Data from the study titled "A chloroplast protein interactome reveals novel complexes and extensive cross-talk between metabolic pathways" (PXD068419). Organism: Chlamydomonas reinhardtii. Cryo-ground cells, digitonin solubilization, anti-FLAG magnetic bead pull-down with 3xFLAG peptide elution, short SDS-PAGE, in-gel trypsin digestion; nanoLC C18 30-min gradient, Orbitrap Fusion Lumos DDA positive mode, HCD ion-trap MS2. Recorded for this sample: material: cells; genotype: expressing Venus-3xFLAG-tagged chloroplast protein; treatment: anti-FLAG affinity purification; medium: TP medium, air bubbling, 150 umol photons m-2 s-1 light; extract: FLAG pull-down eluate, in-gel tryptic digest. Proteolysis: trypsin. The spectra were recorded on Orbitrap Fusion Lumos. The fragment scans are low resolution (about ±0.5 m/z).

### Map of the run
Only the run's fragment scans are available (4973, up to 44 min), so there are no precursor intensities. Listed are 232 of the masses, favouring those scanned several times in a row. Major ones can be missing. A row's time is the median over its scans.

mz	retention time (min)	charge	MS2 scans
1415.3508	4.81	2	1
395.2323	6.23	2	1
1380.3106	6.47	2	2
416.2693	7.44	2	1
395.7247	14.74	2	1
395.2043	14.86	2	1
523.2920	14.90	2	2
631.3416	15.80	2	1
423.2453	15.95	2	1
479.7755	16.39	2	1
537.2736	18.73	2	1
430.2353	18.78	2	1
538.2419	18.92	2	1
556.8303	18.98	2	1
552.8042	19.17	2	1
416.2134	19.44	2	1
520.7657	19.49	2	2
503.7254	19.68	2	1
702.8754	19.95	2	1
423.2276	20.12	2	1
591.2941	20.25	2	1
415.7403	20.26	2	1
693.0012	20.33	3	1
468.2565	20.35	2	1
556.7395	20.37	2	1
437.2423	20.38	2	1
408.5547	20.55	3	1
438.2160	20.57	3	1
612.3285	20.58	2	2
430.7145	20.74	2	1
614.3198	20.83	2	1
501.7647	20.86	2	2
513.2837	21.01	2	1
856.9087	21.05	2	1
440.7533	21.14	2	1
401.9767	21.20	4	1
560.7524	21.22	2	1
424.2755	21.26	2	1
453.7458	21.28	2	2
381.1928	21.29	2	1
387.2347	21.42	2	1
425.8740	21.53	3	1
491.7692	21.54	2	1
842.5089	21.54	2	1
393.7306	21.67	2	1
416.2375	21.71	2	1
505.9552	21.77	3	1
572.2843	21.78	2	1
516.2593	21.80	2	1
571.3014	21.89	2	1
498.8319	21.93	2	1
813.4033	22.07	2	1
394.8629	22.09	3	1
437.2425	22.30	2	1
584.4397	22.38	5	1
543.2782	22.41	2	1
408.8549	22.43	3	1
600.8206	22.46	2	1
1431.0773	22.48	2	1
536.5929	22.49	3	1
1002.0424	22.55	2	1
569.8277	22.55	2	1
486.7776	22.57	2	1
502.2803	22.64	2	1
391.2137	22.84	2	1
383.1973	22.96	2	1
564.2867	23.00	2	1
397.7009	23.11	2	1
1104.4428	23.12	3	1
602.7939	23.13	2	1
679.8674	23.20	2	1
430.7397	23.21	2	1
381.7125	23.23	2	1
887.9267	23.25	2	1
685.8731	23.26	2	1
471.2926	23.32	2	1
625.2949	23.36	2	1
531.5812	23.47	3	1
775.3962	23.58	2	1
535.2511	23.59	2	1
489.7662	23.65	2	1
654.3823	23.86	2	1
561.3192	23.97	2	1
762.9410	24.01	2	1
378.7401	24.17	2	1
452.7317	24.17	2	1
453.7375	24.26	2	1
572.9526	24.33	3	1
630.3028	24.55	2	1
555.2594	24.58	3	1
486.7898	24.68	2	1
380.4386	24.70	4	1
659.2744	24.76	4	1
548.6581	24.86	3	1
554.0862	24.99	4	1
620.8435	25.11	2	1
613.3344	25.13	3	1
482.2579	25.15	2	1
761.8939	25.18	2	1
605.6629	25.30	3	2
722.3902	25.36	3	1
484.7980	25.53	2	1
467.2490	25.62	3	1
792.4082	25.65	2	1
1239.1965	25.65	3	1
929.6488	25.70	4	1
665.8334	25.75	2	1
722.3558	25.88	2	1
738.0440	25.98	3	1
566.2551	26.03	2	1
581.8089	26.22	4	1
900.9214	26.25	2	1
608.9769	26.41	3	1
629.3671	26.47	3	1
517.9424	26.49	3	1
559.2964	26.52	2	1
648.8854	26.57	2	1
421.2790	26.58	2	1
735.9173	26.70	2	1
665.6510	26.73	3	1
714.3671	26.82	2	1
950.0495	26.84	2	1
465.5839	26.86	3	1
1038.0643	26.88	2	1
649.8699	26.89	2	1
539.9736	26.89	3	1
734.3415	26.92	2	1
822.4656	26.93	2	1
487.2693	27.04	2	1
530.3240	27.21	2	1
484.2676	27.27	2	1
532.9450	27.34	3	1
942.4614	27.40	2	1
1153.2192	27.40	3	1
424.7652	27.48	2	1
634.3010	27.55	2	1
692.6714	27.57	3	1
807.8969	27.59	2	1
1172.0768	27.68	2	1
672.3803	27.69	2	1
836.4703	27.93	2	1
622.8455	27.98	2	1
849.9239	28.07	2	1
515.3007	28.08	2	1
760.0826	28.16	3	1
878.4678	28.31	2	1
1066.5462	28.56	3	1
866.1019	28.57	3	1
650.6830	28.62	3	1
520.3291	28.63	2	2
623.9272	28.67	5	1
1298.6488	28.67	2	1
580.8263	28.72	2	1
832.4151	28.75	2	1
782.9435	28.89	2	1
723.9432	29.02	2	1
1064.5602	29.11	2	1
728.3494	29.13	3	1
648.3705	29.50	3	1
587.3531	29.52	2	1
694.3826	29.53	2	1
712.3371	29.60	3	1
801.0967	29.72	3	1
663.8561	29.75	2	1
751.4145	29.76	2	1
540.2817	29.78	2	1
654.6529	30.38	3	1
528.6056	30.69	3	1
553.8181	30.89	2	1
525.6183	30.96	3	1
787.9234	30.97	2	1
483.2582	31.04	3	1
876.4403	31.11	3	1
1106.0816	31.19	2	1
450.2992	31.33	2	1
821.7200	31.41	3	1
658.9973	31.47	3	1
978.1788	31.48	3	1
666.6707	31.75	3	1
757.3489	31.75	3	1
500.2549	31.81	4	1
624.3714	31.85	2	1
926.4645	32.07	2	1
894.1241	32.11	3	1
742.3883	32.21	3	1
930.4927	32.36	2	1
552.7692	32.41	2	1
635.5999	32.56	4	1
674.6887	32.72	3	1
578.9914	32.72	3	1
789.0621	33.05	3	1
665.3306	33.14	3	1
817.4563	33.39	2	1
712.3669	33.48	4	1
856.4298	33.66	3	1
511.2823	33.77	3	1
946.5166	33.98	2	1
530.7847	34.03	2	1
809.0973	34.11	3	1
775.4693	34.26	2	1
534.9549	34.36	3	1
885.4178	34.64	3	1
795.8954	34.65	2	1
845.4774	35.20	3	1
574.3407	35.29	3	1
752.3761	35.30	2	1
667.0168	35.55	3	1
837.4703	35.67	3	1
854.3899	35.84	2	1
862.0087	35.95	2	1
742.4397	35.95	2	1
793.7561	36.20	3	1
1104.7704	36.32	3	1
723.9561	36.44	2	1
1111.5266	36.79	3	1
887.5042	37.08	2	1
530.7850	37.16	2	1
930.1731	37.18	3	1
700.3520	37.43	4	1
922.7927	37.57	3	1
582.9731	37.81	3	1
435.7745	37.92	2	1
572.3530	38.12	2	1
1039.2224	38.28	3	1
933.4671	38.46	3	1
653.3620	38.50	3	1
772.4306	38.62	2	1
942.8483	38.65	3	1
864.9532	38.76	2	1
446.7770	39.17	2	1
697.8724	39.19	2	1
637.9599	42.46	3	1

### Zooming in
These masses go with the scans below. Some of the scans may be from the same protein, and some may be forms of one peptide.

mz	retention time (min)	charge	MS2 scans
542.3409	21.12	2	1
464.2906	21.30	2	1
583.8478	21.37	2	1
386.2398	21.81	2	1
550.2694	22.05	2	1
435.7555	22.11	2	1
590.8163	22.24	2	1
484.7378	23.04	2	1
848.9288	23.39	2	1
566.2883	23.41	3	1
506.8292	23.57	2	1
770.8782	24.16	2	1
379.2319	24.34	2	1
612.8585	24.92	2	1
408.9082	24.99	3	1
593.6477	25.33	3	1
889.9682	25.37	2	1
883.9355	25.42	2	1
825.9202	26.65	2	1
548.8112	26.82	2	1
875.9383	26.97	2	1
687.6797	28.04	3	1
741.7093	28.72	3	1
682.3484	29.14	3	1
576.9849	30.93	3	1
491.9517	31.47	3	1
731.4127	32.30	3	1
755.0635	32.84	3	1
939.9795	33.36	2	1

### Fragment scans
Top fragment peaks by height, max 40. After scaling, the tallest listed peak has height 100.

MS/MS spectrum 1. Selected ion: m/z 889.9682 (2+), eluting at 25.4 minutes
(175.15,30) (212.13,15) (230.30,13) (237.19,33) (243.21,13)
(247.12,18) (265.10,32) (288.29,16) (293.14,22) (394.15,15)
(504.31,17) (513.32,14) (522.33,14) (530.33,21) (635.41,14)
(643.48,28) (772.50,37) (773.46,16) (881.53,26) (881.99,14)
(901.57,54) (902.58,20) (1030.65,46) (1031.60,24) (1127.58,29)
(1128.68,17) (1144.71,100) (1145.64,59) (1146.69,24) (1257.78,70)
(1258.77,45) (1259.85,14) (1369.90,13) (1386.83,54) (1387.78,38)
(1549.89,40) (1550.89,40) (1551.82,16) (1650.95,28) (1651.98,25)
Annotation: {"y1": 175.15, "b2-H2O": 212.13, "b2": 230.30, "y2": 288.29, "b4-H2O": 504.31, "y4-NH3": 513.32, "b4": 522.33, "y4": 530.33, "b5": 635.41, "y5": 643.48, "y6": 772.50, "y6 iso1": 773.46, "y7": 901.57, "y7 iso1": 902.58, "y8": 1030.65, "y8 iso1": 1031.60, "y9-NH3": 1127.58, "y9-NH3 iso1": 1128.68, "y9": 1144.71, "y9 iso1": 1145.64, "y10": 1257.78, "y10 iso1": 1258.77, "y11": 1386.83, "y11 iso1": 1387.78, "y12": 1549.89, "y12 iso1": 1550.89, "y13": 1650.95, "y13 iso1": 1651.98}
Best match: KTYELNEEEINKLR (very high)
Protein: Uncharacterized protein (CHLRE_12g493950v5, A8JDP6)

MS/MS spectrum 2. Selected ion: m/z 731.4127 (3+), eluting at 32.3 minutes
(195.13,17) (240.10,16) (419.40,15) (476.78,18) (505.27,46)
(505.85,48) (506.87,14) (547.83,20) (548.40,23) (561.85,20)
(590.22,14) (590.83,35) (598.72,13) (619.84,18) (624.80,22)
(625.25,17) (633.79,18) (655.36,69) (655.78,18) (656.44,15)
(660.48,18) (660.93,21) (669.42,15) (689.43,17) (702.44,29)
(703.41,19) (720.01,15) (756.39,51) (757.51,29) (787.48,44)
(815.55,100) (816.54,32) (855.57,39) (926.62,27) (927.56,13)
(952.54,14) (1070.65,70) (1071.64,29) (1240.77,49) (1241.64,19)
Annotation: {"b8²⁺": 476.78, "b9²⁺": 505.27, "b10²⁺": 561.85, "b11²⁺": 590.83, "b12²⁺": 633.79, "y7": 655.36, "b13-H2O²⁺": 660.48, "b13²⁺": 669.42, "y15²⁺": 689.43, "b6": 702.44, "y8": 756.39, "y8 iso1": 757.51, "b7": 815.55, "b7 iso1": 816.54, "y9": 855.57, "y10": 926.62, "y10 iso1": 927.56, "b8": 952.54, "y12": 1070.65, "y12 iso1": 1071.64, "y14": 1240.77, "y14 iso1": 1241.64}
Best match: RFDLGLLHGLGSAVTPAALAGR (very high)
Protein: Alpha-2-macroglobulin domain-containing protein (CHLRE_16g677765v5, A0A2K3CVV8)

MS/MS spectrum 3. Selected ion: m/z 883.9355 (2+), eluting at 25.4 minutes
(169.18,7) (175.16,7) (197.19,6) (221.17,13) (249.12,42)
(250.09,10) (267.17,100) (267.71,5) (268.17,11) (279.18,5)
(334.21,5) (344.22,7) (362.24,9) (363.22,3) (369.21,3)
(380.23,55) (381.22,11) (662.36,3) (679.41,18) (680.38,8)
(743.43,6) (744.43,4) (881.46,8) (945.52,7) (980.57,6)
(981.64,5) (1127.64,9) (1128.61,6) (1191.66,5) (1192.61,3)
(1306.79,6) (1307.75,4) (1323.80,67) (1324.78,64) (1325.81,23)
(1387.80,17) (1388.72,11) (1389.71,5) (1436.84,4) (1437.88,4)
Annotation: {"y1": 175.16, "b2-H2O": 249.12, "b2": 267.17, "b3-H2O": 362.24, "y3": 369.21, "b3": 380.23, "b3 iso1": 381.22, "y6": 743.43, "y6 iso1": 744.43, "a8": 881.46, "y8": 945.52, "y10": 1191.66, "y10 iso1": 1192.61, "y12": 1387.80, "y12 iso1": 1388.72}
Best match: EHIPVFVSDQM(+15.99)VGHR (very high)
Protein: Small ribosomal subunit protein uS19c (rps19, P59776)

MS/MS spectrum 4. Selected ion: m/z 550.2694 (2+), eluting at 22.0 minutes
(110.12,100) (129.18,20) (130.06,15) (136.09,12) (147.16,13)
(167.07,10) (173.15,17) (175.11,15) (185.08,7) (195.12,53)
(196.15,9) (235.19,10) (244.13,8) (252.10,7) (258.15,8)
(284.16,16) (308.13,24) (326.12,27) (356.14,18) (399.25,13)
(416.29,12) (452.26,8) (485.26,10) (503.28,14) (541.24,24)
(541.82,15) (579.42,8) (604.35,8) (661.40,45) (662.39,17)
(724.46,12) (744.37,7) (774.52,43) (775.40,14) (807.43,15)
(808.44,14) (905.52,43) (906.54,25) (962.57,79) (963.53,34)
Annotation: {"a2": 167.07, "y1": 175.11, "b2": 195.12, "y5²⁺": 252.10, "b3-H2O": 308.13, "b3": 326.12, "y4-NH3": 399.25, "y4": 416.29, "y5-H2O": 485.26, "y5": 503.28, "prec-H2O²⁺": 541.24, "y6": 604.35, "y7": 661.40, "y7 iso1": 662.39, "y8": 774.52, "y8 iso1": 775.40, "y9": 905.52, "y9 iso1": 906.54, "y10": 962.57, "y10 iso1": 963.53}
Best match: HGMLGTSPSGR (very high)
Protein: HTH La-type RNA-binding domain-containing protein (CHLRE_10g441200v5, A0A2K3DAI3)

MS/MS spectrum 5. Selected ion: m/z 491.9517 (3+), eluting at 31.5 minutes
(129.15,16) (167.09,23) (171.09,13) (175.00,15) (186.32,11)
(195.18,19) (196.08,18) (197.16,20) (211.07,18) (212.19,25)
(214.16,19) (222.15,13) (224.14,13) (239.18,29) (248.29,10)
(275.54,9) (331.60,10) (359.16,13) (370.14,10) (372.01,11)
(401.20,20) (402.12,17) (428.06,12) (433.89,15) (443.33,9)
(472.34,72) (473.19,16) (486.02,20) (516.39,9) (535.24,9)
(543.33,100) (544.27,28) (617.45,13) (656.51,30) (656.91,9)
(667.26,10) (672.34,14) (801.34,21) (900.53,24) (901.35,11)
Annotation: {"y1": 175.00, "a2": 214.16, "b2-H2O": 224.14, "y3": 401.20, "y4": 472.34, "y4 iso1": 473.19, "prec-H2O³⁺": 486.02, "y5": 543.33, "y5 iso1": 544.27, "y6": 656.51, "y8": 900.53, "y8 iso1": 901.35}
Best match: QLFGKDELAAILR (very high)
Protein: Uncharacterized protein (CHLRE_03g179300v5, A0A2K3DXM4)

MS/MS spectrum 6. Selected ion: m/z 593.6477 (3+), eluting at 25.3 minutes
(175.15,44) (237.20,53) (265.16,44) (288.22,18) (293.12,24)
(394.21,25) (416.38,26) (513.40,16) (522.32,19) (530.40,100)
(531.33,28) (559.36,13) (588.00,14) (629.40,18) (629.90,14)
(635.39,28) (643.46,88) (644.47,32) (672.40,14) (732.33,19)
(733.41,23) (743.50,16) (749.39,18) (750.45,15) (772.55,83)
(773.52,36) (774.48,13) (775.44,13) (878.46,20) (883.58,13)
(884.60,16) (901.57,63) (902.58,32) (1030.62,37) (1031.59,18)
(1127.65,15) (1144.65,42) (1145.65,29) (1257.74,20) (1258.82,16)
Same neutral mass as scan 1, in a different charge state and at about the same time. Recurring here: scan 1's y2, y4, y5, y6, y7, y8, y9 and y10.
Annotation: {"y1": 175.15, "y2": 288.22, "y3": 416.38, "y4-NH3": 513.40, "b4": 522.32, "y4": 530.40, "y4 iso1": 531.33, "prec-H2O³⁺": 588.00, "y10²⁺": 629.40, "b5": 635.39, "y5": 643.46, "y5 iso1": 644.47, "b6-NH3": 732.33, "b6": 749.39, "y6": 772.55, "y6 iso1": 773.52, "y12²⁺": 775.44, "b7": 878.46, "y7-H2O": 883.58, "y7": 901.57, "y7 iso1": 902.58, "y8": 1030.62, "y8 iso1": 1031.59, "y9-NH3": 1127.65, "y9": 1144.65, "y9 iso1": 1145.65, "y10": 1257.74, "y10 iso1": 1258.82}
Best match: KTYELNEEEINKLR (very high)
Protein: Uncharacterized protein (CHLRE_12g493950v5, A8JDP6)

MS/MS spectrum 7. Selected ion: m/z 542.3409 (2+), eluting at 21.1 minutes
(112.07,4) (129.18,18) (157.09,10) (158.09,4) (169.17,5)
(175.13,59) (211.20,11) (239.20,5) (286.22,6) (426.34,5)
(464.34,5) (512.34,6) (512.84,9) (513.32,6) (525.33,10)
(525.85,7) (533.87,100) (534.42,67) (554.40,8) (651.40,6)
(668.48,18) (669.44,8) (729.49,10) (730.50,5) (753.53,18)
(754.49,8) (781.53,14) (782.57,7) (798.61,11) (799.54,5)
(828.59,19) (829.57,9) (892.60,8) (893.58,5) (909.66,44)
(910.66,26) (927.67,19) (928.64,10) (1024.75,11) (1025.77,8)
Annotation: {"a1": 129.18, "y1-H2O": 157.09, "y1": 175.13, "b2-NH3": 239.20, "y2-NH3": 286.22, "b4": 426.34, "y8²⁺": 464.34, "y4-H2O": 512.34, "y4-NH3": 513.32, "b5": 554.40, "b6-NH3": 651.40, "b6": 668.48, "b6 iso1": 669.44, "y6": 729.49, "y6 iso1": 730.50, "a7": 753.53, "b7": 781.53, "b7 iso1": 782.57, "y7": 828.59, "y7 iso1": 829.57, "b8-NH3": 892.60, "b8-NH3 iso1": 893.58, "b8": 909.66, "y8": 927.67, "y8 iso1": 928.64}
Best match: RVVAQNIKR (very high)
Protein: Uncharacterized protein (CHLRE_12g493950v5, A8JDP6)

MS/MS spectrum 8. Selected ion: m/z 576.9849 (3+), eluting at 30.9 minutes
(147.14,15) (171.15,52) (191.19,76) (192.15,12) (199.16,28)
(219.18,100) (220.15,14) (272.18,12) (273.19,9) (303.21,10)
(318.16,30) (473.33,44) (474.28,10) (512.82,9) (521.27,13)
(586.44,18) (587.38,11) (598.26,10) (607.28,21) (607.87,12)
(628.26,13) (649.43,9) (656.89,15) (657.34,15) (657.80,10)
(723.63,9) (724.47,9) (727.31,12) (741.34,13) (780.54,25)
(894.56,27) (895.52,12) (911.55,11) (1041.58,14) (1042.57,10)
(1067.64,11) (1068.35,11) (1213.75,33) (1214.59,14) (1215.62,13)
Annotation: {"y1": 147.14, "a2": 191.19, "b2": 219.18, "y3": 303.21, "b3": 318.16, "y5": 473.33, "y5 iso1": 474.28, "y10²⁺": 521.27, "y6": 586.44, "y12²⁺": 607.28, "y13²⁺": 656.89, "y7": 723.63, "y8": 780.54, "y9": 894.56, "y9 iso1": 895.52, "y10": 1041.58, "y10 iso1": 1042.57, "y12": 1213.75, "y12 iso1": 1214.59}
Best match: AFVVVGDFNGHIGLGVK (very high)
Protein: Small ribosomal subunit protein uS5 (CHLRE_01g039250v5, A0A2K3E794)

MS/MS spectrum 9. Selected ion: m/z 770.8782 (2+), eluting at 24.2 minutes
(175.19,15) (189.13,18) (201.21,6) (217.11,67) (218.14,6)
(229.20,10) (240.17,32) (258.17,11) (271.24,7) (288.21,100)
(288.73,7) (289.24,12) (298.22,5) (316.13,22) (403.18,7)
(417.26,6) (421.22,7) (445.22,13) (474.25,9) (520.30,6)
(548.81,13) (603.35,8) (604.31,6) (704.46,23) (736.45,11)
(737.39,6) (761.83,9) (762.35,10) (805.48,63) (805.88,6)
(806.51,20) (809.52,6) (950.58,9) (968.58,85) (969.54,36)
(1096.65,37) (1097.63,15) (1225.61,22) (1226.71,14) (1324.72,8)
Annotation: {"y1": 175.19, "a2": 189.13, "b2": 217.11, "y2-NH3": 271.24, "y2 or a3": 288.21, "b3-H2O": 298.22, "b3": 316.13, "y3": 403.18, "a4": 417.26, "b4": 445.22, "y4": 474.25, "y9²⁺": 548.81, "y5": 603.35, "y6": 704.46, "b6": 736.45, "b6 iso1": 737.39, "prec-H2O²⁺": 761.83, "y7": 805.48, "a7": 809.52, "y8-H2O": 950.58, "y8": 968.58, "y8 iso1": 969.54, "y9": 1096.65, "y9 iso1": 1097.63, "y10": 1225.61, "y10 iso1": 1226.71, "y11": 1324.72}
Best match: SEVEKYTTEADLR (very high)
Protein: Uncharacterized protein (CHLRE_12g493950v5, A8JDP6)

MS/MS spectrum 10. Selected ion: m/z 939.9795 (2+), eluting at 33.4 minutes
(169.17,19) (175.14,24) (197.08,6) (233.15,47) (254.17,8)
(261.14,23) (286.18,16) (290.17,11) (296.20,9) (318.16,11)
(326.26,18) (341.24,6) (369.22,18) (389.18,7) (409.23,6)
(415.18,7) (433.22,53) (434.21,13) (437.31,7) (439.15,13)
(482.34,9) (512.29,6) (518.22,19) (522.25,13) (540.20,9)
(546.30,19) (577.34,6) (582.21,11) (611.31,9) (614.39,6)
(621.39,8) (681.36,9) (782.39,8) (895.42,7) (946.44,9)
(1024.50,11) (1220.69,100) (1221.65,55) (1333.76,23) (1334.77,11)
Annotation: {"y1": 175.14, "a2": 233.15, "b2": 261.14, "y2 or a3": 290.17, "b3": 318.16, "b4-H2O": 415.18, "b4": 433.22, "b4 iso1": 434.21, "a5": 518.22, "b5": 546.30, "y4": 582.21, "y5": 681.36, "y6": 782.39, "y7": 895.42, "y8": 1024.50, "y10": 1220.69, "y10 iso1": 1221.65, "y11": 1333.76, "y11 iso1": 1334.77}
Best match: M(+15.99)IGDIIPVEITVYEDR (very high)
Protein: Large ribosomal subunit protein uL11c (CHLRE_10g423650v5, A8ICE4)

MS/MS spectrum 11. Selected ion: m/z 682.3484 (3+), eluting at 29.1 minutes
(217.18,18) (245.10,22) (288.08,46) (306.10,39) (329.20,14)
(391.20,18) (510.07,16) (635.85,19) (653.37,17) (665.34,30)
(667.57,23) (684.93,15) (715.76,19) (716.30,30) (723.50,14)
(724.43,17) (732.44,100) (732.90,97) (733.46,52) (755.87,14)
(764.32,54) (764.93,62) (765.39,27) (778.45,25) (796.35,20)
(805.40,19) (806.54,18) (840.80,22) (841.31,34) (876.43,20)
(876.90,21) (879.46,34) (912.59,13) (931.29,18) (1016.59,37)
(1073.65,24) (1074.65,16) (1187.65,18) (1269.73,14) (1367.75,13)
Annotation: {"b3-H2O": 288.08, "b3": 306.10, "y3-NH3": 329.20, "a4": 391.20, "y14³⁺": 510.07, "y18³⁺": 653.37, "y6": 665.34, "y12²⁺": 667.57, "y13²⁺": 716.30, "y14-NH3²⁺ or y14-H2O²⁺": 755.87, "y14²⁺": 764.32, "y7": 778.45, "y15-NH3²⁺ or y15-H2O²⁺": 805.40, "b8-H2O or b16-H2O²⁺": 841.31, "y8": 879.46, "y9": 1016.59, "y10": 1073.65, "y10 iso1": 1074.65}
Best match: SSMIVPPM(+15.99)IGHTIGVYNGR (very high)
Protein: Small ribosomal subunit protein uS19c (rps19, P59776)

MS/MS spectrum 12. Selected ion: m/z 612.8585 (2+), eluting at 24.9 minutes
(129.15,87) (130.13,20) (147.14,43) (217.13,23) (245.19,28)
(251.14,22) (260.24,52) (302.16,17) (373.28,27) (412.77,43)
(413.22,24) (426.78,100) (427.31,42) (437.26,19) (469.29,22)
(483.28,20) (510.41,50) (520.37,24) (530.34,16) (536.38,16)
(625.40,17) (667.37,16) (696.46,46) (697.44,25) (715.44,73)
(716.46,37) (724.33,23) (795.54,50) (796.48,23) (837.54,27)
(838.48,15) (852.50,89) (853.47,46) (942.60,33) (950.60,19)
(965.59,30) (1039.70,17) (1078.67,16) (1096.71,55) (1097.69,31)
Annotation: {"y1-H2O": 129.15, "y1": 147.14, "y2": 260.24, "y3": 373.28, "b4-NH3": 413.22, "b8²⁺": 426.78, "b9²⁺": 483.28, "y4": 510.41, "y9²⁺": 520.37, "y5": 625.40, "y6": 696.46, "b7": 715.44, "b7 iso1": 716.46, "y7": 795.54, "y7 iso1": 796.48, "b8": 852.50, "b8 iso1": 853.47, "y8": 942.60, "b9": 965.59, "y9": 1039.70, "b10": 1078.67, "y10": 1096.71, "y10 iso1": 1097.69}
Best match: KGPFVADHLLK (very high)
Protein: Small ribosomal subunit protein uS19c (rps19, P59776)

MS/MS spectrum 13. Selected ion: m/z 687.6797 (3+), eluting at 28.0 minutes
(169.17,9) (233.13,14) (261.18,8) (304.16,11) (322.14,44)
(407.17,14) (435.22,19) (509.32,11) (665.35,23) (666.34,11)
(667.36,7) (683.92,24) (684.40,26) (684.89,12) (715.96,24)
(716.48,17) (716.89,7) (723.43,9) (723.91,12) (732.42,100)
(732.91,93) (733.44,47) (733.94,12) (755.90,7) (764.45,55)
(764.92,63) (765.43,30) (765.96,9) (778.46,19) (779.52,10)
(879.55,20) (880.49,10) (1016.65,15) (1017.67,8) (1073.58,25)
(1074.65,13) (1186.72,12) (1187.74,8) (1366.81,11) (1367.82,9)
Against scan 11, this peptide measures about 15.99 Da heavier. The peaks in common include scan 11's y6, y7, y8, y9, y10, y13²⁺ and y14²⁺. Moved by the same mass: scan 11's b3 to 322.14.
Annotation: {"b3-H2O": 304.16, "b3": 322.14, "a4": 407.17, "b4": 435.22, "y4": 509.32, "y6": 665.35, "y6 iso1": 666.34, "y13²⁺": 715.96, "y14²⁺": 764.45, "y7": 778.46, "y7 iso1": 779.52, "y8": 879.55, "y8 iso1": 880.49, "y9": 1016.65, "y9 iso1": 1017.67, "y10": 1073.58, "y10 iso1": 1074.65, "y11": 1186.72, "y11 iso1": 1187.74}
Best match: SSM(+15.99)IVPPM(+15.99)IGHTIGVYNGR (very high)
Protein: Small ribosomal subunit protein uS19c (rps19, P59776)

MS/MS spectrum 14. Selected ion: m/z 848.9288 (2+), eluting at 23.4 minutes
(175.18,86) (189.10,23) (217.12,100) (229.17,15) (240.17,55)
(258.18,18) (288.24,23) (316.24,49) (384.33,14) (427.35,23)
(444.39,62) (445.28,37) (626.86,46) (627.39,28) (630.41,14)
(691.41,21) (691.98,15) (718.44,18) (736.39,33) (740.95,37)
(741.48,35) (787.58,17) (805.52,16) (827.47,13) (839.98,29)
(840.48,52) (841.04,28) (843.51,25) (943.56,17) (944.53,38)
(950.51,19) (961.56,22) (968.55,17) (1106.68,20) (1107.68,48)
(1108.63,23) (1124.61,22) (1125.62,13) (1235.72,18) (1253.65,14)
Against scan 9, this peptide measures about 156.10 Da heavier. Shared peaks include that scan's b2, b3, b6 and y1. Shifted by that mass, divided by the ion's charge: that scan's y4 to 630.41 (y5 here), y7 to 961.56 (y8 here), y8 to 1124.61 (y9 here), y9²⁺ to 626.86 (y10²⁺ here).
Annotation: {"y1": 175.18, "a2": 189.10, "b2": 217.12, "a3": 288.24, "b3": 316.24, "y3-NH3 or b4-H2O": 427.35, "y3": 444.39, "y10²⁺": 626.86, "y5": 630.41, "y11²⁺": 691.41, "b6-H2O": 718.44, "b6": 736.39, "y12²⁺": 740.95, "y13²⁺": 805.52, "prec-H2O²⁺": 839.98, "y7-NH3": 843.51, "y8-H2O": 943.56, "y8-NH3": 944.53, "y8": 961.56, "y9-H2O": 1106.68, "y9": 1124.61, "y9 iso1": 1125.62, "y10-NH3": 1235.72, "b11": 1253.65}
Best match: SEVEKYTTEADLRR (very high)
Protein: Uncharacterized protein (CHLRE_12g493950v5, A8JDP6)

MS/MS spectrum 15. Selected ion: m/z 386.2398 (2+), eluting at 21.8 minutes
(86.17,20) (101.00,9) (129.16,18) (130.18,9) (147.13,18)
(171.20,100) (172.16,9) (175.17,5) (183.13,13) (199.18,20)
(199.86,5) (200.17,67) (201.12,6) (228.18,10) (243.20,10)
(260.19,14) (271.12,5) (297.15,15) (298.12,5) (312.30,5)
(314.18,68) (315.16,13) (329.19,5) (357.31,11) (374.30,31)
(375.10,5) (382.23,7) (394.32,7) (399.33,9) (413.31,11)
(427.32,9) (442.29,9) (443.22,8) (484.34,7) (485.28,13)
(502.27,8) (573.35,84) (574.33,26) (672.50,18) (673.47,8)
Annotation: {"L/I immonium": 86.17, "y1-H2O": 129.16, "y1": 147.13, "a2": 171.20, "b2": 199.18, "y2-NH3": 243.20, "y2": 260.19, "y3-NH3": 357.31, "y3": 374.30, "y3 iso1": 375.10, "y4-NH3": 485.28, "y4": 502.27, "y5": 573.35, "y5 iso1": 574.33, "y6": 672.50, "y6 iso1": 673.47}
Best match: VVAQNIK (very high)
Protein: Uncharacterized protein (CHLRE_12g493950v5, A8JDP6)

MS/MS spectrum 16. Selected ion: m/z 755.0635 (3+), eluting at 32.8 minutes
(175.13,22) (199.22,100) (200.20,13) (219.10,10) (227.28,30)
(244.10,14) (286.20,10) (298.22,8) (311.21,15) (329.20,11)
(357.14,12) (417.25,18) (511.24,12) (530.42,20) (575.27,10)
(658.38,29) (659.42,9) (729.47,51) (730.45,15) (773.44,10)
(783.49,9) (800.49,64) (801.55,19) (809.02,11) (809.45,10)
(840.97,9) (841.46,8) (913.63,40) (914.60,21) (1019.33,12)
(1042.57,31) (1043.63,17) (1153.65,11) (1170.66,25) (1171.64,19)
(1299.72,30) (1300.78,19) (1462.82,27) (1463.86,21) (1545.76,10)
Annotation: {"y1": 175.13, "a2": 199.22, "b2": 227.28, "y2-NH3": 286.20, "b3": 298.22, "y3": 417.25, "y4": 530.42, "y5": 658.38, "y5 iso1": 659.42, "y6": 729.47, "y6 iso1": 730.45, "a8": 773.44, "y7-NH3 or b8-H2O": 783.49, "y7": 800.49, "y7 iso1": 801.55, "y14²⁺": 840.97, "y8": 913.63, "y8 iso1": 914.60, "y18²⁺": 1019.33, "y9": 1042.57, "y9 iso1": 1043.63, "y10-NH3": 1153.65, "y10": 1170.66, "y10 iso1": 1171.64, "y11": 1299.72, "y11 iso1": 1300.78, "y12": 1462.82, "y12 iso1": 1463.86}
Best match: LIADGLAM(+15.99)YEQELAAQINKR (very high)
Protein: HTH La-type RNA-binding domain-containing protein (CHLRE_10g441200v5, A0A2K3DAI3)

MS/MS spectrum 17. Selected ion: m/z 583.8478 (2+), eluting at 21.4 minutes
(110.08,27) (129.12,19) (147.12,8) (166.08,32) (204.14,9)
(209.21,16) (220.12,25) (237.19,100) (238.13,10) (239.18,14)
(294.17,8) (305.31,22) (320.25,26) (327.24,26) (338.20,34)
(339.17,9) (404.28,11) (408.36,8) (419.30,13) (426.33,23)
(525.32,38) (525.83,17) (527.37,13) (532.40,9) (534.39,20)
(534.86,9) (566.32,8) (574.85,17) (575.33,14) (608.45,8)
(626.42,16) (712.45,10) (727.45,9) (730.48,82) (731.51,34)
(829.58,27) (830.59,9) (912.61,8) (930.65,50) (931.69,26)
Annotation: {"H immonium": 110.08, "y1-H2O": 129.12, "y1": 147.12, "y2": 204.14, "a2": 209.21, "b2": 237.19, "y3": 305.31, "b3-H2O": 320.25, "b3": 338.20, "y4": 404.28, "b4-H2O": 419.30, "y10-H2O²⁺": 525.32, "y5": 532.40, "b5": 534.39, "prec-H2O²⁺": 574.85, "y7-H2O": 712.45, "y7": 730.48, "y7 iso1": 731.51, "y8": 829.58, "y8 iso1": 830.59, "y9-H2O": 912.61, "y9": 930.65, "y9 iso1": 931.69}
Best match: VHTVPTKVTGK (very high)
Protein: Small ribosomal subunit protein uS5 (CHLRE_01g039250v5, A0A2K3E794)

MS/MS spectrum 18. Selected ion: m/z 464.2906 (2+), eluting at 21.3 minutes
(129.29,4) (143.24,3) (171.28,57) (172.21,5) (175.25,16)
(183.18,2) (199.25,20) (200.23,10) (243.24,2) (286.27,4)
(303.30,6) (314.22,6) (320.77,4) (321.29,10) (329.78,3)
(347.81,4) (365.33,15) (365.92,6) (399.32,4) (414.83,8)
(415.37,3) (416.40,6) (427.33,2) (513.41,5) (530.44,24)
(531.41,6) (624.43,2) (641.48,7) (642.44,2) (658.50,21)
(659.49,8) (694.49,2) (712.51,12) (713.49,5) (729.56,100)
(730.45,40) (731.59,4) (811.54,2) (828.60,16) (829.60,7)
Against scan 7, this peptide measures about 156.10 Da lighter. The peaks in common include scan 7's y1, y6 and y7.
Annotation: {"a2": 171.28, "y1": 175.25, "b2": 199.25, "y2-NH3": 286.27, "y2": 303.30, "y5²⁺": 329.78, "y6²⁺": 365.33, "y3-NH3": 399.32, "y7²⁺": 414.83, "y3": 416.40, "y4-NH3": 513.41, "y4": 530.44, "y4 iso1": 531.41, "y5-NH3": 641.48, "y5-NH3 iso1": 642.44, "y5": 658.50, "y5 iso1": 659.49, "y6-NH3": 712.51, "y6-NH3 iso1": 713.49, "y6": 729.56, "y6 iso1": 730.45, "y7-NH3": 811.54, "y7": 828.60, "y7 iso1": 829.60}
Best match: VVAQNIKR (very high)
Protein: Uncharacterized protein (CHLRE_12g493950v5, A8JDP6)

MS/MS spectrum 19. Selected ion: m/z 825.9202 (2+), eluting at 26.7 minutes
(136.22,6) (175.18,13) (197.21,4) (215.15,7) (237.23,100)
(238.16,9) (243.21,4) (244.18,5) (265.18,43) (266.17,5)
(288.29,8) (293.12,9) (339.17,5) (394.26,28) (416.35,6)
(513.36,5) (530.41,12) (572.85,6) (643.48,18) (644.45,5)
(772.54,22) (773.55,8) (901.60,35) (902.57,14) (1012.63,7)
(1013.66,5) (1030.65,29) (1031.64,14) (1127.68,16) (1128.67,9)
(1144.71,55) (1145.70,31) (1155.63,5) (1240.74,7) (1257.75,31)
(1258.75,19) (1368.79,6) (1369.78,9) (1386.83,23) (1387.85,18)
Against scan 6, this peptide measures about 128.10 Da lighter. The peaks in common include that scan's y3, y4, y5, y6, y7, y8, y9 and y10. Moved by the same mass: that scan's b4 to 394.26 (b3 here).
Annotation: {"Y immonium": 136.22, "y1": 175.18, "a2": 237.23, "b2": 265.18, "y2": 288.29, "b3": 394.26, "y3": 416.35, "y4-NH3": 513.36, "y4": 530.41, "y9²⁺": 572.85, "y5": 643.48, "y5 iso1": 644.45, "y6": 772.54, "y6 iso1": 773.55, "y7": 901.60, "y7 iso1": 902.57, "y8-H2O": 1012.63, "y8": 1030.65, "y8 iso1": 1031.64, "y9-NH3": 1127.68, "y9-NH3 iso1": 1128.67, "y9": 1144.71, "y9 iso1": 1145.70, "y10-NH3": 1240.74, "y10": 1257.75, "y10 iso1": 1258.75, "y11-H2O": 1368.79, "y11-NH3": 1369.78, "y11": 1386.83, "y11 iso1": 1387.85}
Best match: TYELNEEEINKLR (very high)
Protein: Uncharacterized protein (CHLRE_12g493950v5, A8JDP6)

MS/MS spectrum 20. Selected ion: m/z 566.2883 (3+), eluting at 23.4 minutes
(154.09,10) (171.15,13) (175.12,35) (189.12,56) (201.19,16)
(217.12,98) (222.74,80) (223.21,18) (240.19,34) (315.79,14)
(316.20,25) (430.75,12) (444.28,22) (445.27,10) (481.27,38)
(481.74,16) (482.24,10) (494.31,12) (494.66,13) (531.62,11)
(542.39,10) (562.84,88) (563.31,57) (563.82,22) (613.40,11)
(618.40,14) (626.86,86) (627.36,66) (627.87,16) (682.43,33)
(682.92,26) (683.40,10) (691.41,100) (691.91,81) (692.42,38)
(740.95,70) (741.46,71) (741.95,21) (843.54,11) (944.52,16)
The same neutral mass as scan 14, at another charge and at about the same time. The peaks in common include that scan's b2, b3, y1, y3, y10²⁺, y11²⁺ and y12²⁺.
Annotation: {"y1": 175.12, "a2": 189.12, "b2": 217.12, "y3²⁺": 222.74, "b3": 316.20, "y7²⁺": 430.75, "y3": 444.28, "y8²⁺": 481.27, "y12³⁺": 494.66, "y4-NH3": 542.39, "y9²⁺": 562.84, "y5-NH3": 613.40, "y10²⁺": 626.86, "y11²⁺": 691.41, "y12²⁺": 740.95, "y8-NH3": 944.52}
Best match: SEVEKYTTEADLRR (very high)
Protein: Uncharacterized protein (CHLRE_12g493950v5, A8JDP6)

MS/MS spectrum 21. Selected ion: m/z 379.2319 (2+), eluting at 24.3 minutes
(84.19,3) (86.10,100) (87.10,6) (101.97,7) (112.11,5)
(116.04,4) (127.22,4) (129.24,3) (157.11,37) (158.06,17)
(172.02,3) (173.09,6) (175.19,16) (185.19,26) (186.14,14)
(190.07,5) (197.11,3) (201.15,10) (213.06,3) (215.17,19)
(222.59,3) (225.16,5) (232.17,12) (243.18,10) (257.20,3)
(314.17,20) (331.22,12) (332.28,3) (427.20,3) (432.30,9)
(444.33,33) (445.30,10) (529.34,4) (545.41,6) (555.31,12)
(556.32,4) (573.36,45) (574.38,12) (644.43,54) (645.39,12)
Annotation: {"a2 or y1-H2O": 157.11, "y1": 175.19, "b2": 185.19, "y2-NH3": 215.17, "y2": 232.17, "b3": 314.17, "y3": 331.22, "y4": 444.33, "y4 iso1": 445.30, "y5-H2O": 555.31, "y5": 573.36, "y5 iso1": 574.38, "y6": 644.43, "y6 iso1": 645.39}
Best match: LAELVGR (high); ALELVGR (very low)
Protein: Eukaryotic translation initiation factor 3 subunit F (CHLRE_16g654500v5, A0A2K3CT30)

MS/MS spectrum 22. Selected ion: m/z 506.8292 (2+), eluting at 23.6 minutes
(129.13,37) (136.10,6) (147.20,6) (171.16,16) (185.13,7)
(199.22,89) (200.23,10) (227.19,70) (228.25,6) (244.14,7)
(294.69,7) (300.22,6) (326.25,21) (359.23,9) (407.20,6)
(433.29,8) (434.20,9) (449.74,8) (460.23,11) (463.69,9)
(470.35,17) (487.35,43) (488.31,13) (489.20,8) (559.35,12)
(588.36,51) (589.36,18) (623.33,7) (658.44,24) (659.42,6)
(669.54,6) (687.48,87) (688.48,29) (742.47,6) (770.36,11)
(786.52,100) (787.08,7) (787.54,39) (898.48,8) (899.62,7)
Annotation: {"y1-H2O": 129.13, "y1": 147.20, "a2": 199.22, "b2": 227.19, "y4²⁺": 244.14, "y5²⁺": 294.69, "b3": 326.25, "b4-H2O": 407.20, "y4-NH3": 470.35, "y4": 487.35, "y4 iso1": 488.31, "y5": 588.36, "y5 iso1": 589.36, "b6": 623.33, "y6-H2O": 669.54, "y6": 687.48, "y6 iso1": 688.48, "y7": 786.52}
Best match: LIVVTPSRK (very high)
Protein: HTH La-type RNA-binding domain-containing protein (CHLRE_10g441200v5, A0A2K3DAI3)

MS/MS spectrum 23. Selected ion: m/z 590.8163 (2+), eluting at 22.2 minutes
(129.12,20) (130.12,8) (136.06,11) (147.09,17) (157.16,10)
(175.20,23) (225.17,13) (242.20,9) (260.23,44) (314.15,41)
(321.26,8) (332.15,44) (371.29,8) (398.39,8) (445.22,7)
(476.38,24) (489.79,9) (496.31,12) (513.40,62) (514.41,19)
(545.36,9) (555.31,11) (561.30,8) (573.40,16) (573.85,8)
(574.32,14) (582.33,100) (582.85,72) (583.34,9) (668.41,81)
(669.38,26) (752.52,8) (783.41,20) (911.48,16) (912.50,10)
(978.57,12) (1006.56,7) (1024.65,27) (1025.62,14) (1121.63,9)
Annotation: {"a1": 129.12, "Y immonium": 136.06, "y1-H2O": 157.16, "y1": 175.20, "a2": 242.20, "b5²⁺": 314.15, "y2-NH3": 321.26, "b3": 398.39, "b4-NH3": 496.31, "b4": 513.40, "b4 iso1": 514.41, "y4": 555.31, "y5": 668.41, "y5 iso1": 669.38, "y6": 783.41, "y7": 911.48, "y7 iso1": 912.50, "a8": 978.57, "y8": 1024.65, "y8 iso1": 1025.62}
Best match: RLKDIGC(+57.02)YR (very high)
Protein: Uncharacterized protein (CHLRE_12g493950v5, A8JDP6)

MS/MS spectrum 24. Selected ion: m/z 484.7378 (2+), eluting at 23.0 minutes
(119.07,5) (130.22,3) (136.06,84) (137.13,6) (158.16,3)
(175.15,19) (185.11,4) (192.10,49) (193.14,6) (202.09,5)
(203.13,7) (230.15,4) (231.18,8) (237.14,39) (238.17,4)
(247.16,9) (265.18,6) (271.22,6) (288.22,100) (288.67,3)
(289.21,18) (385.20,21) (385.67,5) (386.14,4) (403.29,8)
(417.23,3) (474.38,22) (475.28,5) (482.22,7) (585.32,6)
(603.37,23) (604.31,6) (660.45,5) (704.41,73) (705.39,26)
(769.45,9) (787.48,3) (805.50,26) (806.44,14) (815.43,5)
Against scan 9, this peptide measures about 572.28 Da lighter. Recurring here: that scan's y1, y3, y4, y5, y6 and y7.
Annotation: {"y1-NH3": 158.16, "y1": 175.15, "a2": 237.14, "b2-H2O": 247.16, "b2": 265.18, "y2-NH3": 271.22, "y2": 288.22, "y3-H2O": 385.20, "y3": 403.29, "y4": 474.38, "y4 iso1": 475.28, "y5-H2O": 585.32, "y5": 603.37, "y5 iso1": 604.31, "y6": 704.41, "y6 iso1": 705.39, "y7-H2O": 787.48, "y7": 805.50, "y7 iso1": 806.44}
Best match: YTTEADLR (very high)
Protein: Uncharacterized protein (CHLRE_12g493950v5, A8JDP6)

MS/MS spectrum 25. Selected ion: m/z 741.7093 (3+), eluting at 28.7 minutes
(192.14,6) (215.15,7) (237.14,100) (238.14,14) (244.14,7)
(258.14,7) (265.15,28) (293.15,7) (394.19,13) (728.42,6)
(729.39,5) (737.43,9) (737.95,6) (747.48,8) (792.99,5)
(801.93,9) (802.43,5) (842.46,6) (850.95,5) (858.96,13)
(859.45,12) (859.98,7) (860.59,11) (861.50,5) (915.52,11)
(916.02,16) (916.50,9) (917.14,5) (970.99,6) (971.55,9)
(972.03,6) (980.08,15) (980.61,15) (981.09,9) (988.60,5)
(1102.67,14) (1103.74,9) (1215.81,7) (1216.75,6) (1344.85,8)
Against scan 19, the neutral mass is about 572.28 Da heavier. The peaks in common include scan 19's b2 and b3. Moved by the same mass: scan 19's y1 to 747.48 (y6 here), y3 to 988.60 (y8 here), y4 to 1102.67 (y9 here), y5 to 1215.81 (y10 here), y6 to 1344.85 (y11 here).
Annotation: {"a2": 237.14, "y2-H2O": 258.14, "b2": 265.15, "b3": 394.19, "y12-H2O²⁺": 728.42, "y12²⁺": 737.43, "y6": 747.48, "y13-H2O²⁺": 792.99, "y13²⁺": 801.93, "y7-H2O": 842.46, "y14²⁺": 858.96, "y15²⁺": 915.52, "y16-H2O²⁺": 970.99, "y16²⁺": 980.08, "y8": 988.60, "y9": 1102.67, "y9 iso1": 1103.74, "y10": 1215.81, "y10 iso1": 1216.75, "y11": 1344.85}
Best match: TYELNEEEINKLRSEVEK (very high)
Protein: Uncharacterized protein (CHLRE_12g493950v5, A8JDP6)

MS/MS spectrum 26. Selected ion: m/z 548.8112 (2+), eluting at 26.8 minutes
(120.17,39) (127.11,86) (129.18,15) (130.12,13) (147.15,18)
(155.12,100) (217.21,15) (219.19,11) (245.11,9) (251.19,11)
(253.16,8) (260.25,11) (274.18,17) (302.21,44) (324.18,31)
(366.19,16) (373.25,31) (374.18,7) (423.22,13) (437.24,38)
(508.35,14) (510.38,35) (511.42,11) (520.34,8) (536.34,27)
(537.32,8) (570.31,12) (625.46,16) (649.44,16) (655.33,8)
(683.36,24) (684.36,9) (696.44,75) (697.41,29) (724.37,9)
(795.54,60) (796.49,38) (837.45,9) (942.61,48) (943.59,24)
Against scan 12, this peptide measures about 128.09 Da lighter. Recurring here: scan 12's y2, y3, y4, y5, y6, y7, y8 and y9²⁺. Shifted by that mass: scan 12's b8 to 724.37 (b7 here), b9 to 837.45 (b8 here).
Annotation: {"F immonium": 120.17, "a2": 127.11, "y1-H2O": 129.18, "y1": 147.15, "b2": 155.12, "y2": 260.25, "a3": 274.18, "b3": 302.21, "y3": 373.25, "y3 iso1": 374.18, "y4": 510.38, "y4 iso1": 511.42, "y9²⁺": 520.34, "y5": 625.46, "y6": 696.44, "y6 iso1": 697.41, "b7": 724.37, "y7": 795.54, "y7 iso1": 796.49, "b8": 837.45, "y8": 942.61, "y8 iso1": 943.59}
Best match: GPFVADHLLK (very high)
Protein: Small ribosomal subunit protein uS19c (rps19, P59776)

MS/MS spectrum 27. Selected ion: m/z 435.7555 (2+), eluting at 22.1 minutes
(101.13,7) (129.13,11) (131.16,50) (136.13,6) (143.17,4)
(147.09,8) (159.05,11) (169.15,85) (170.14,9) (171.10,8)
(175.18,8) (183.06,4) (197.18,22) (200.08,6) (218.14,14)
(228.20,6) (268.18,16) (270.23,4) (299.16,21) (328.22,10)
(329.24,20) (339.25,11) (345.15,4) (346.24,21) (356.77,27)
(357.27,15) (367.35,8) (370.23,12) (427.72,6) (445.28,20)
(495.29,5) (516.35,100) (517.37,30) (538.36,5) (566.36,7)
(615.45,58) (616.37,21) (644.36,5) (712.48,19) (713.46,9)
Annotation: {"y1-H2O": 129.13, "a2": 131.16, "y1": 147.09, "b2": 159.05, "y2-H2O": 200.08, "y2": 218.14, "a3": 228.20, "y3-H2O": 328.22, "y3-NH3": 329.24, "y3": 346.24, "y7²⁺": 356.77, "y4": 445.28, "y5": 516.35, "y5 iso1": 517.37, "y6": 615.45, "y6 iso1": 616.37, "y7": 712.48, "y7 iso1": 713.46}
Best match: SAPVAVQAK (very high)
Protein: HTH La-type RNA-binding domain-containing protein (CHLRE_10g441200v5, A0A2K3DAI3)

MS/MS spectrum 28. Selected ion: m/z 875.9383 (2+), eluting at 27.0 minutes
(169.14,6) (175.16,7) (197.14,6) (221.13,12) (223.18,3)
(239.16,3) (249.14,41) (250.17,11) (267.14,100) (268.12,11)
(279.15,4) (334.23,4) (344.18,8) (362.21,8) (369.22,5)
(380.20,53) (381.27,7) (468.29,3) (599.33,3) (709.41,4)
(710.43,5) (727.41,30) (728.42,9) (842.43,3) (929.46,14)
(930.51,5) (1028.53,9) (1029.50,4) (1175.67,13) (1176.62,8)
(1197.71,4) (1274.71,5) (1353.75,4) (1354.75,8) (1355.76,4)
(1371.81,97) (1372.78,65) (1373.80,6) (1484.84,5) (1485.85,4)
Compared with scan 3, the neutral mass is about 15.99 Da lighter. Shared peaks include that scan's b2, b3, y1 and y3. Moved by the same mass: scan 3's y6 to 727.41, y8 to 929.46, y10 to 1175.67, y12 to 1371.81.
Annotation: {"y1": 175.16, "a2": 239.16, "b2-H2O": 249.14, "b2": 267.14, "b3-H2O": 362.21, "y3": 369.22, "b3": 380.20, "b3 iso1": 381.27, "y4": 468.29, "y5": 599.33, "y6-H2O": 709.41, "y6-NH3": 710.43, "y6": 727.41, "y6 iso1": 728.42, "y7": 842.43, "y8": 929.46, "y8 iso1": 930.51, "y9": 1028.53, "y9 iso1": 1029.50, "y10": 1175.67, "y10 iso1": 1176.62, "y11": 1274.71, "y12-H2O": 1353.75, "y12": 1371.81, "y12 iso1": 1372.78, "y13": 1484.84, "y13 iso1": 1485.85}
Best match: EHIPVFVSDQMVGHR (very high)
Protein: Small ribosomal subunit protein uS19c (rps19, P59776)

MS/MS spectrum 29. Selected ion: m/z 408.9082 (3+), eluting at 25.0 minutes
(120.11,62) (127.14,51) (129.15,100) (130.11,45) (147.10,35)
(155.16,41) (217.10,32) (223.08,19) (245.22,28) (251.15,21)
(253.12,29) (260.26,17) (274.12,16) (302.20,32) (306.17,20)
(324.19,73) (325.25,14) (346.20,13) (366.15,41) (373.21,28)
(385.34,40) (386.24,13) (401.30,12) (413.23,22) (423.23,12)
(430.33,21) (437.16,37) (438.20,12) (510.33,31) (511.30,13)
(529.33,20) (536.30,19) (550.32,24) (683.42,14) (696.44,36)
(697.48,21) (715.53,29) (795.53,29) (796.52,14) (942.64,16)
The same neutral mass as scan 12, in a different charge state and at about the same time. The peaks in common include that scan's b7, y1, y2, y3, y4, y6, y7 and y8.
Annotation: {"F immonium": 120.11, "y1-H2O": 129.15, "y1": 147.10, "y2": 260.26, "y3": 373.21, "b4-NH3": 413.23, "b4": 430.33, "y4": 510.33, "y4 iso1": 511.30, "b5": 529.33, "y6": 696.44, "y6 iso1": 697.48, "b7": 715.53, "y7": 795.53, "y7 iso1": 796.52, "y8": 942.64}
Best match: KGPFVADHLLK (very high)
Protein: Small ribosomal subunit protein uS19c (rps19, P59776)

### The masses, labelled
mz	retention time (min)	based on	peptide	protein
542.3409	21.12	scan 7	RVVAQNIKR	Uncharacterized protein (A8JDP6)
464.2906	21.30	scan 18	VVAQNIKR	Uncharacterized protein (A8JDP6)
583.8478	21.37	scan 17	VHTVPTKVTGK	Small ribosomal subunit protein uS5 (A0A2K3E794)
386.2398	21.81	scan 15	VVAQNIK	Uncharacterized protein (A8JDP6)
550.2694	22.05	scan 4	HGMLGTSPSGR	HTH La-type RNA-binding domain-containing protein (A0A2K3DAI3)
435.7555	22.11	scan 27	SAPVAVQAK	HTH La-type RNA-binding domain-containing protein (A0A2K3DAI3)
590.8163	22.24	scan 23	RLKDIGC(+57.02)YR	Uncharacterized protein (A8JDP6)
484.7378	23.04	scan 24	YTTEADLR	Uncharacterized protein (A8JDP6)
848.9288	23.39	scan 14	SEVEKYTTEADLRR	Uncharacterized protein (A8JDP6)
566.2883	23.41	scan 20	SEVEKYTTEADLRR	Uncharacterized protein (A8JDP6)
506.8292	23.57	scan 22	LIVVTPSRK	HTH La-type RNA-binding domain-containing protein (A0A2K3DAI3)
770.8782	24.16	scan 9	SEVEKYTTEADLR	Uncharacterized protein (A8JDP6)
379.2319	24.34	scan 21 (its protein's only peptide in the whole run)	LAELVGR	Eukaryotic translation initiation factor 3 subunit F (A0A2K3CT30) (rests on one peptide)
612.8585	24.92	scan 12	KGPFVADHLLK	rps19
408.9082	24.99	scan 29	KGPFVADHLLK	rps19
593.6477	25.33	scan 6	KTYELNEEEINKLR	Uncharacterized protein (A8JDP6)
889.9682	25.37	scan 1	KTYELNEEEINKLR	Uncharacterized protein (A8JDP6)
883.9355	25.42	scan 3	EHIPVFVSDQM(+15.99)VGHR	rps19
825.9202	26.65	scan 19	TYELNEEEINKLR	Uncharacterized protein (A8JDP6)
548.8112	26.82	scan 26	GPFVADHLLK	rps19
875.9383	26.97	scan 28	EHIPVFVSDQMVGHR	rps19
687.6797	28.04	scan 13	SSM(+15.99)IVPPM(+15.99)IGHTIGVYNGR	rps19
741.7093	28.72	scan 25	TYELNEEEINKLRSEVEK	Uncharacterized protein (A8JDP6)
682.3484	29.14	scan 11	SSMIVPPM(+15.99)IGHTIGVYNGR	rps19
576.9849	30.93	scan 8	AFVVVGDFNGHIGLGVK	Small ribosomal subunit protein uS5 (A0A2K3E794)
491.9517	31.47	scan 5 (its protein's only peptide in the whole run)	QLFGKDELAAILR	Uncharacterized protein (A0A2K3DXM4) (rests on one peptide)
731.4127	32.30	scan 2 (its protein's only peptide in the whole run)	RFDLGLLHGLGSAVTPAALAGR	Alpha-2-macroglobulin domain-containing protein (A0A2K3CVV8) (rests on one peptide)
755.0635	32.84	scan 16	LIADGLAM(+15.99)YEQELAAQINKR	HTH La-type RNA-binding domain-containing protein (A0A2K3DAI3)
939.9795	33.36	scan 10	M(+15.99)IGDIIPVEITVYEDR	Large ribosomal subunit protein uL11c (A8ICE4)

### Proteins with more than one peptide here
- Scans 1, 6, 7, 9, 14, 15, 18, 19, 20, 23, 24 and 25: 10 peptides of Uncharacterized protein (CHLRE_12g493950v5, A8JDP6). These scans cover residues 84-127 of its 164 residues.
- Scans 3, 11, 12, 13, 26, 28 and 29: 4 peptides of Small ribosomal subunit protein uS19c (rps19, P59776). These scans cover residues 7-17 and 37-70 of its 92 residues.
- Scans 4, 16, 22 and 27: 4 peptides of HTH La-type RNA-binding domain-containing protein (CHLRE_10g441200v5, A0A2K3DAI3). These scans cover residues 664-672, 688-707, 804-814 and 1010-1018 of its 1018 residues.
- Scans 8 and 17: 2 peptides of Small ribosomal subunit protein uS5 (CHLRE_01g039250v5, A0A2K3E794). These scans cover residues 124-140 and 175-185 of its 286 residues.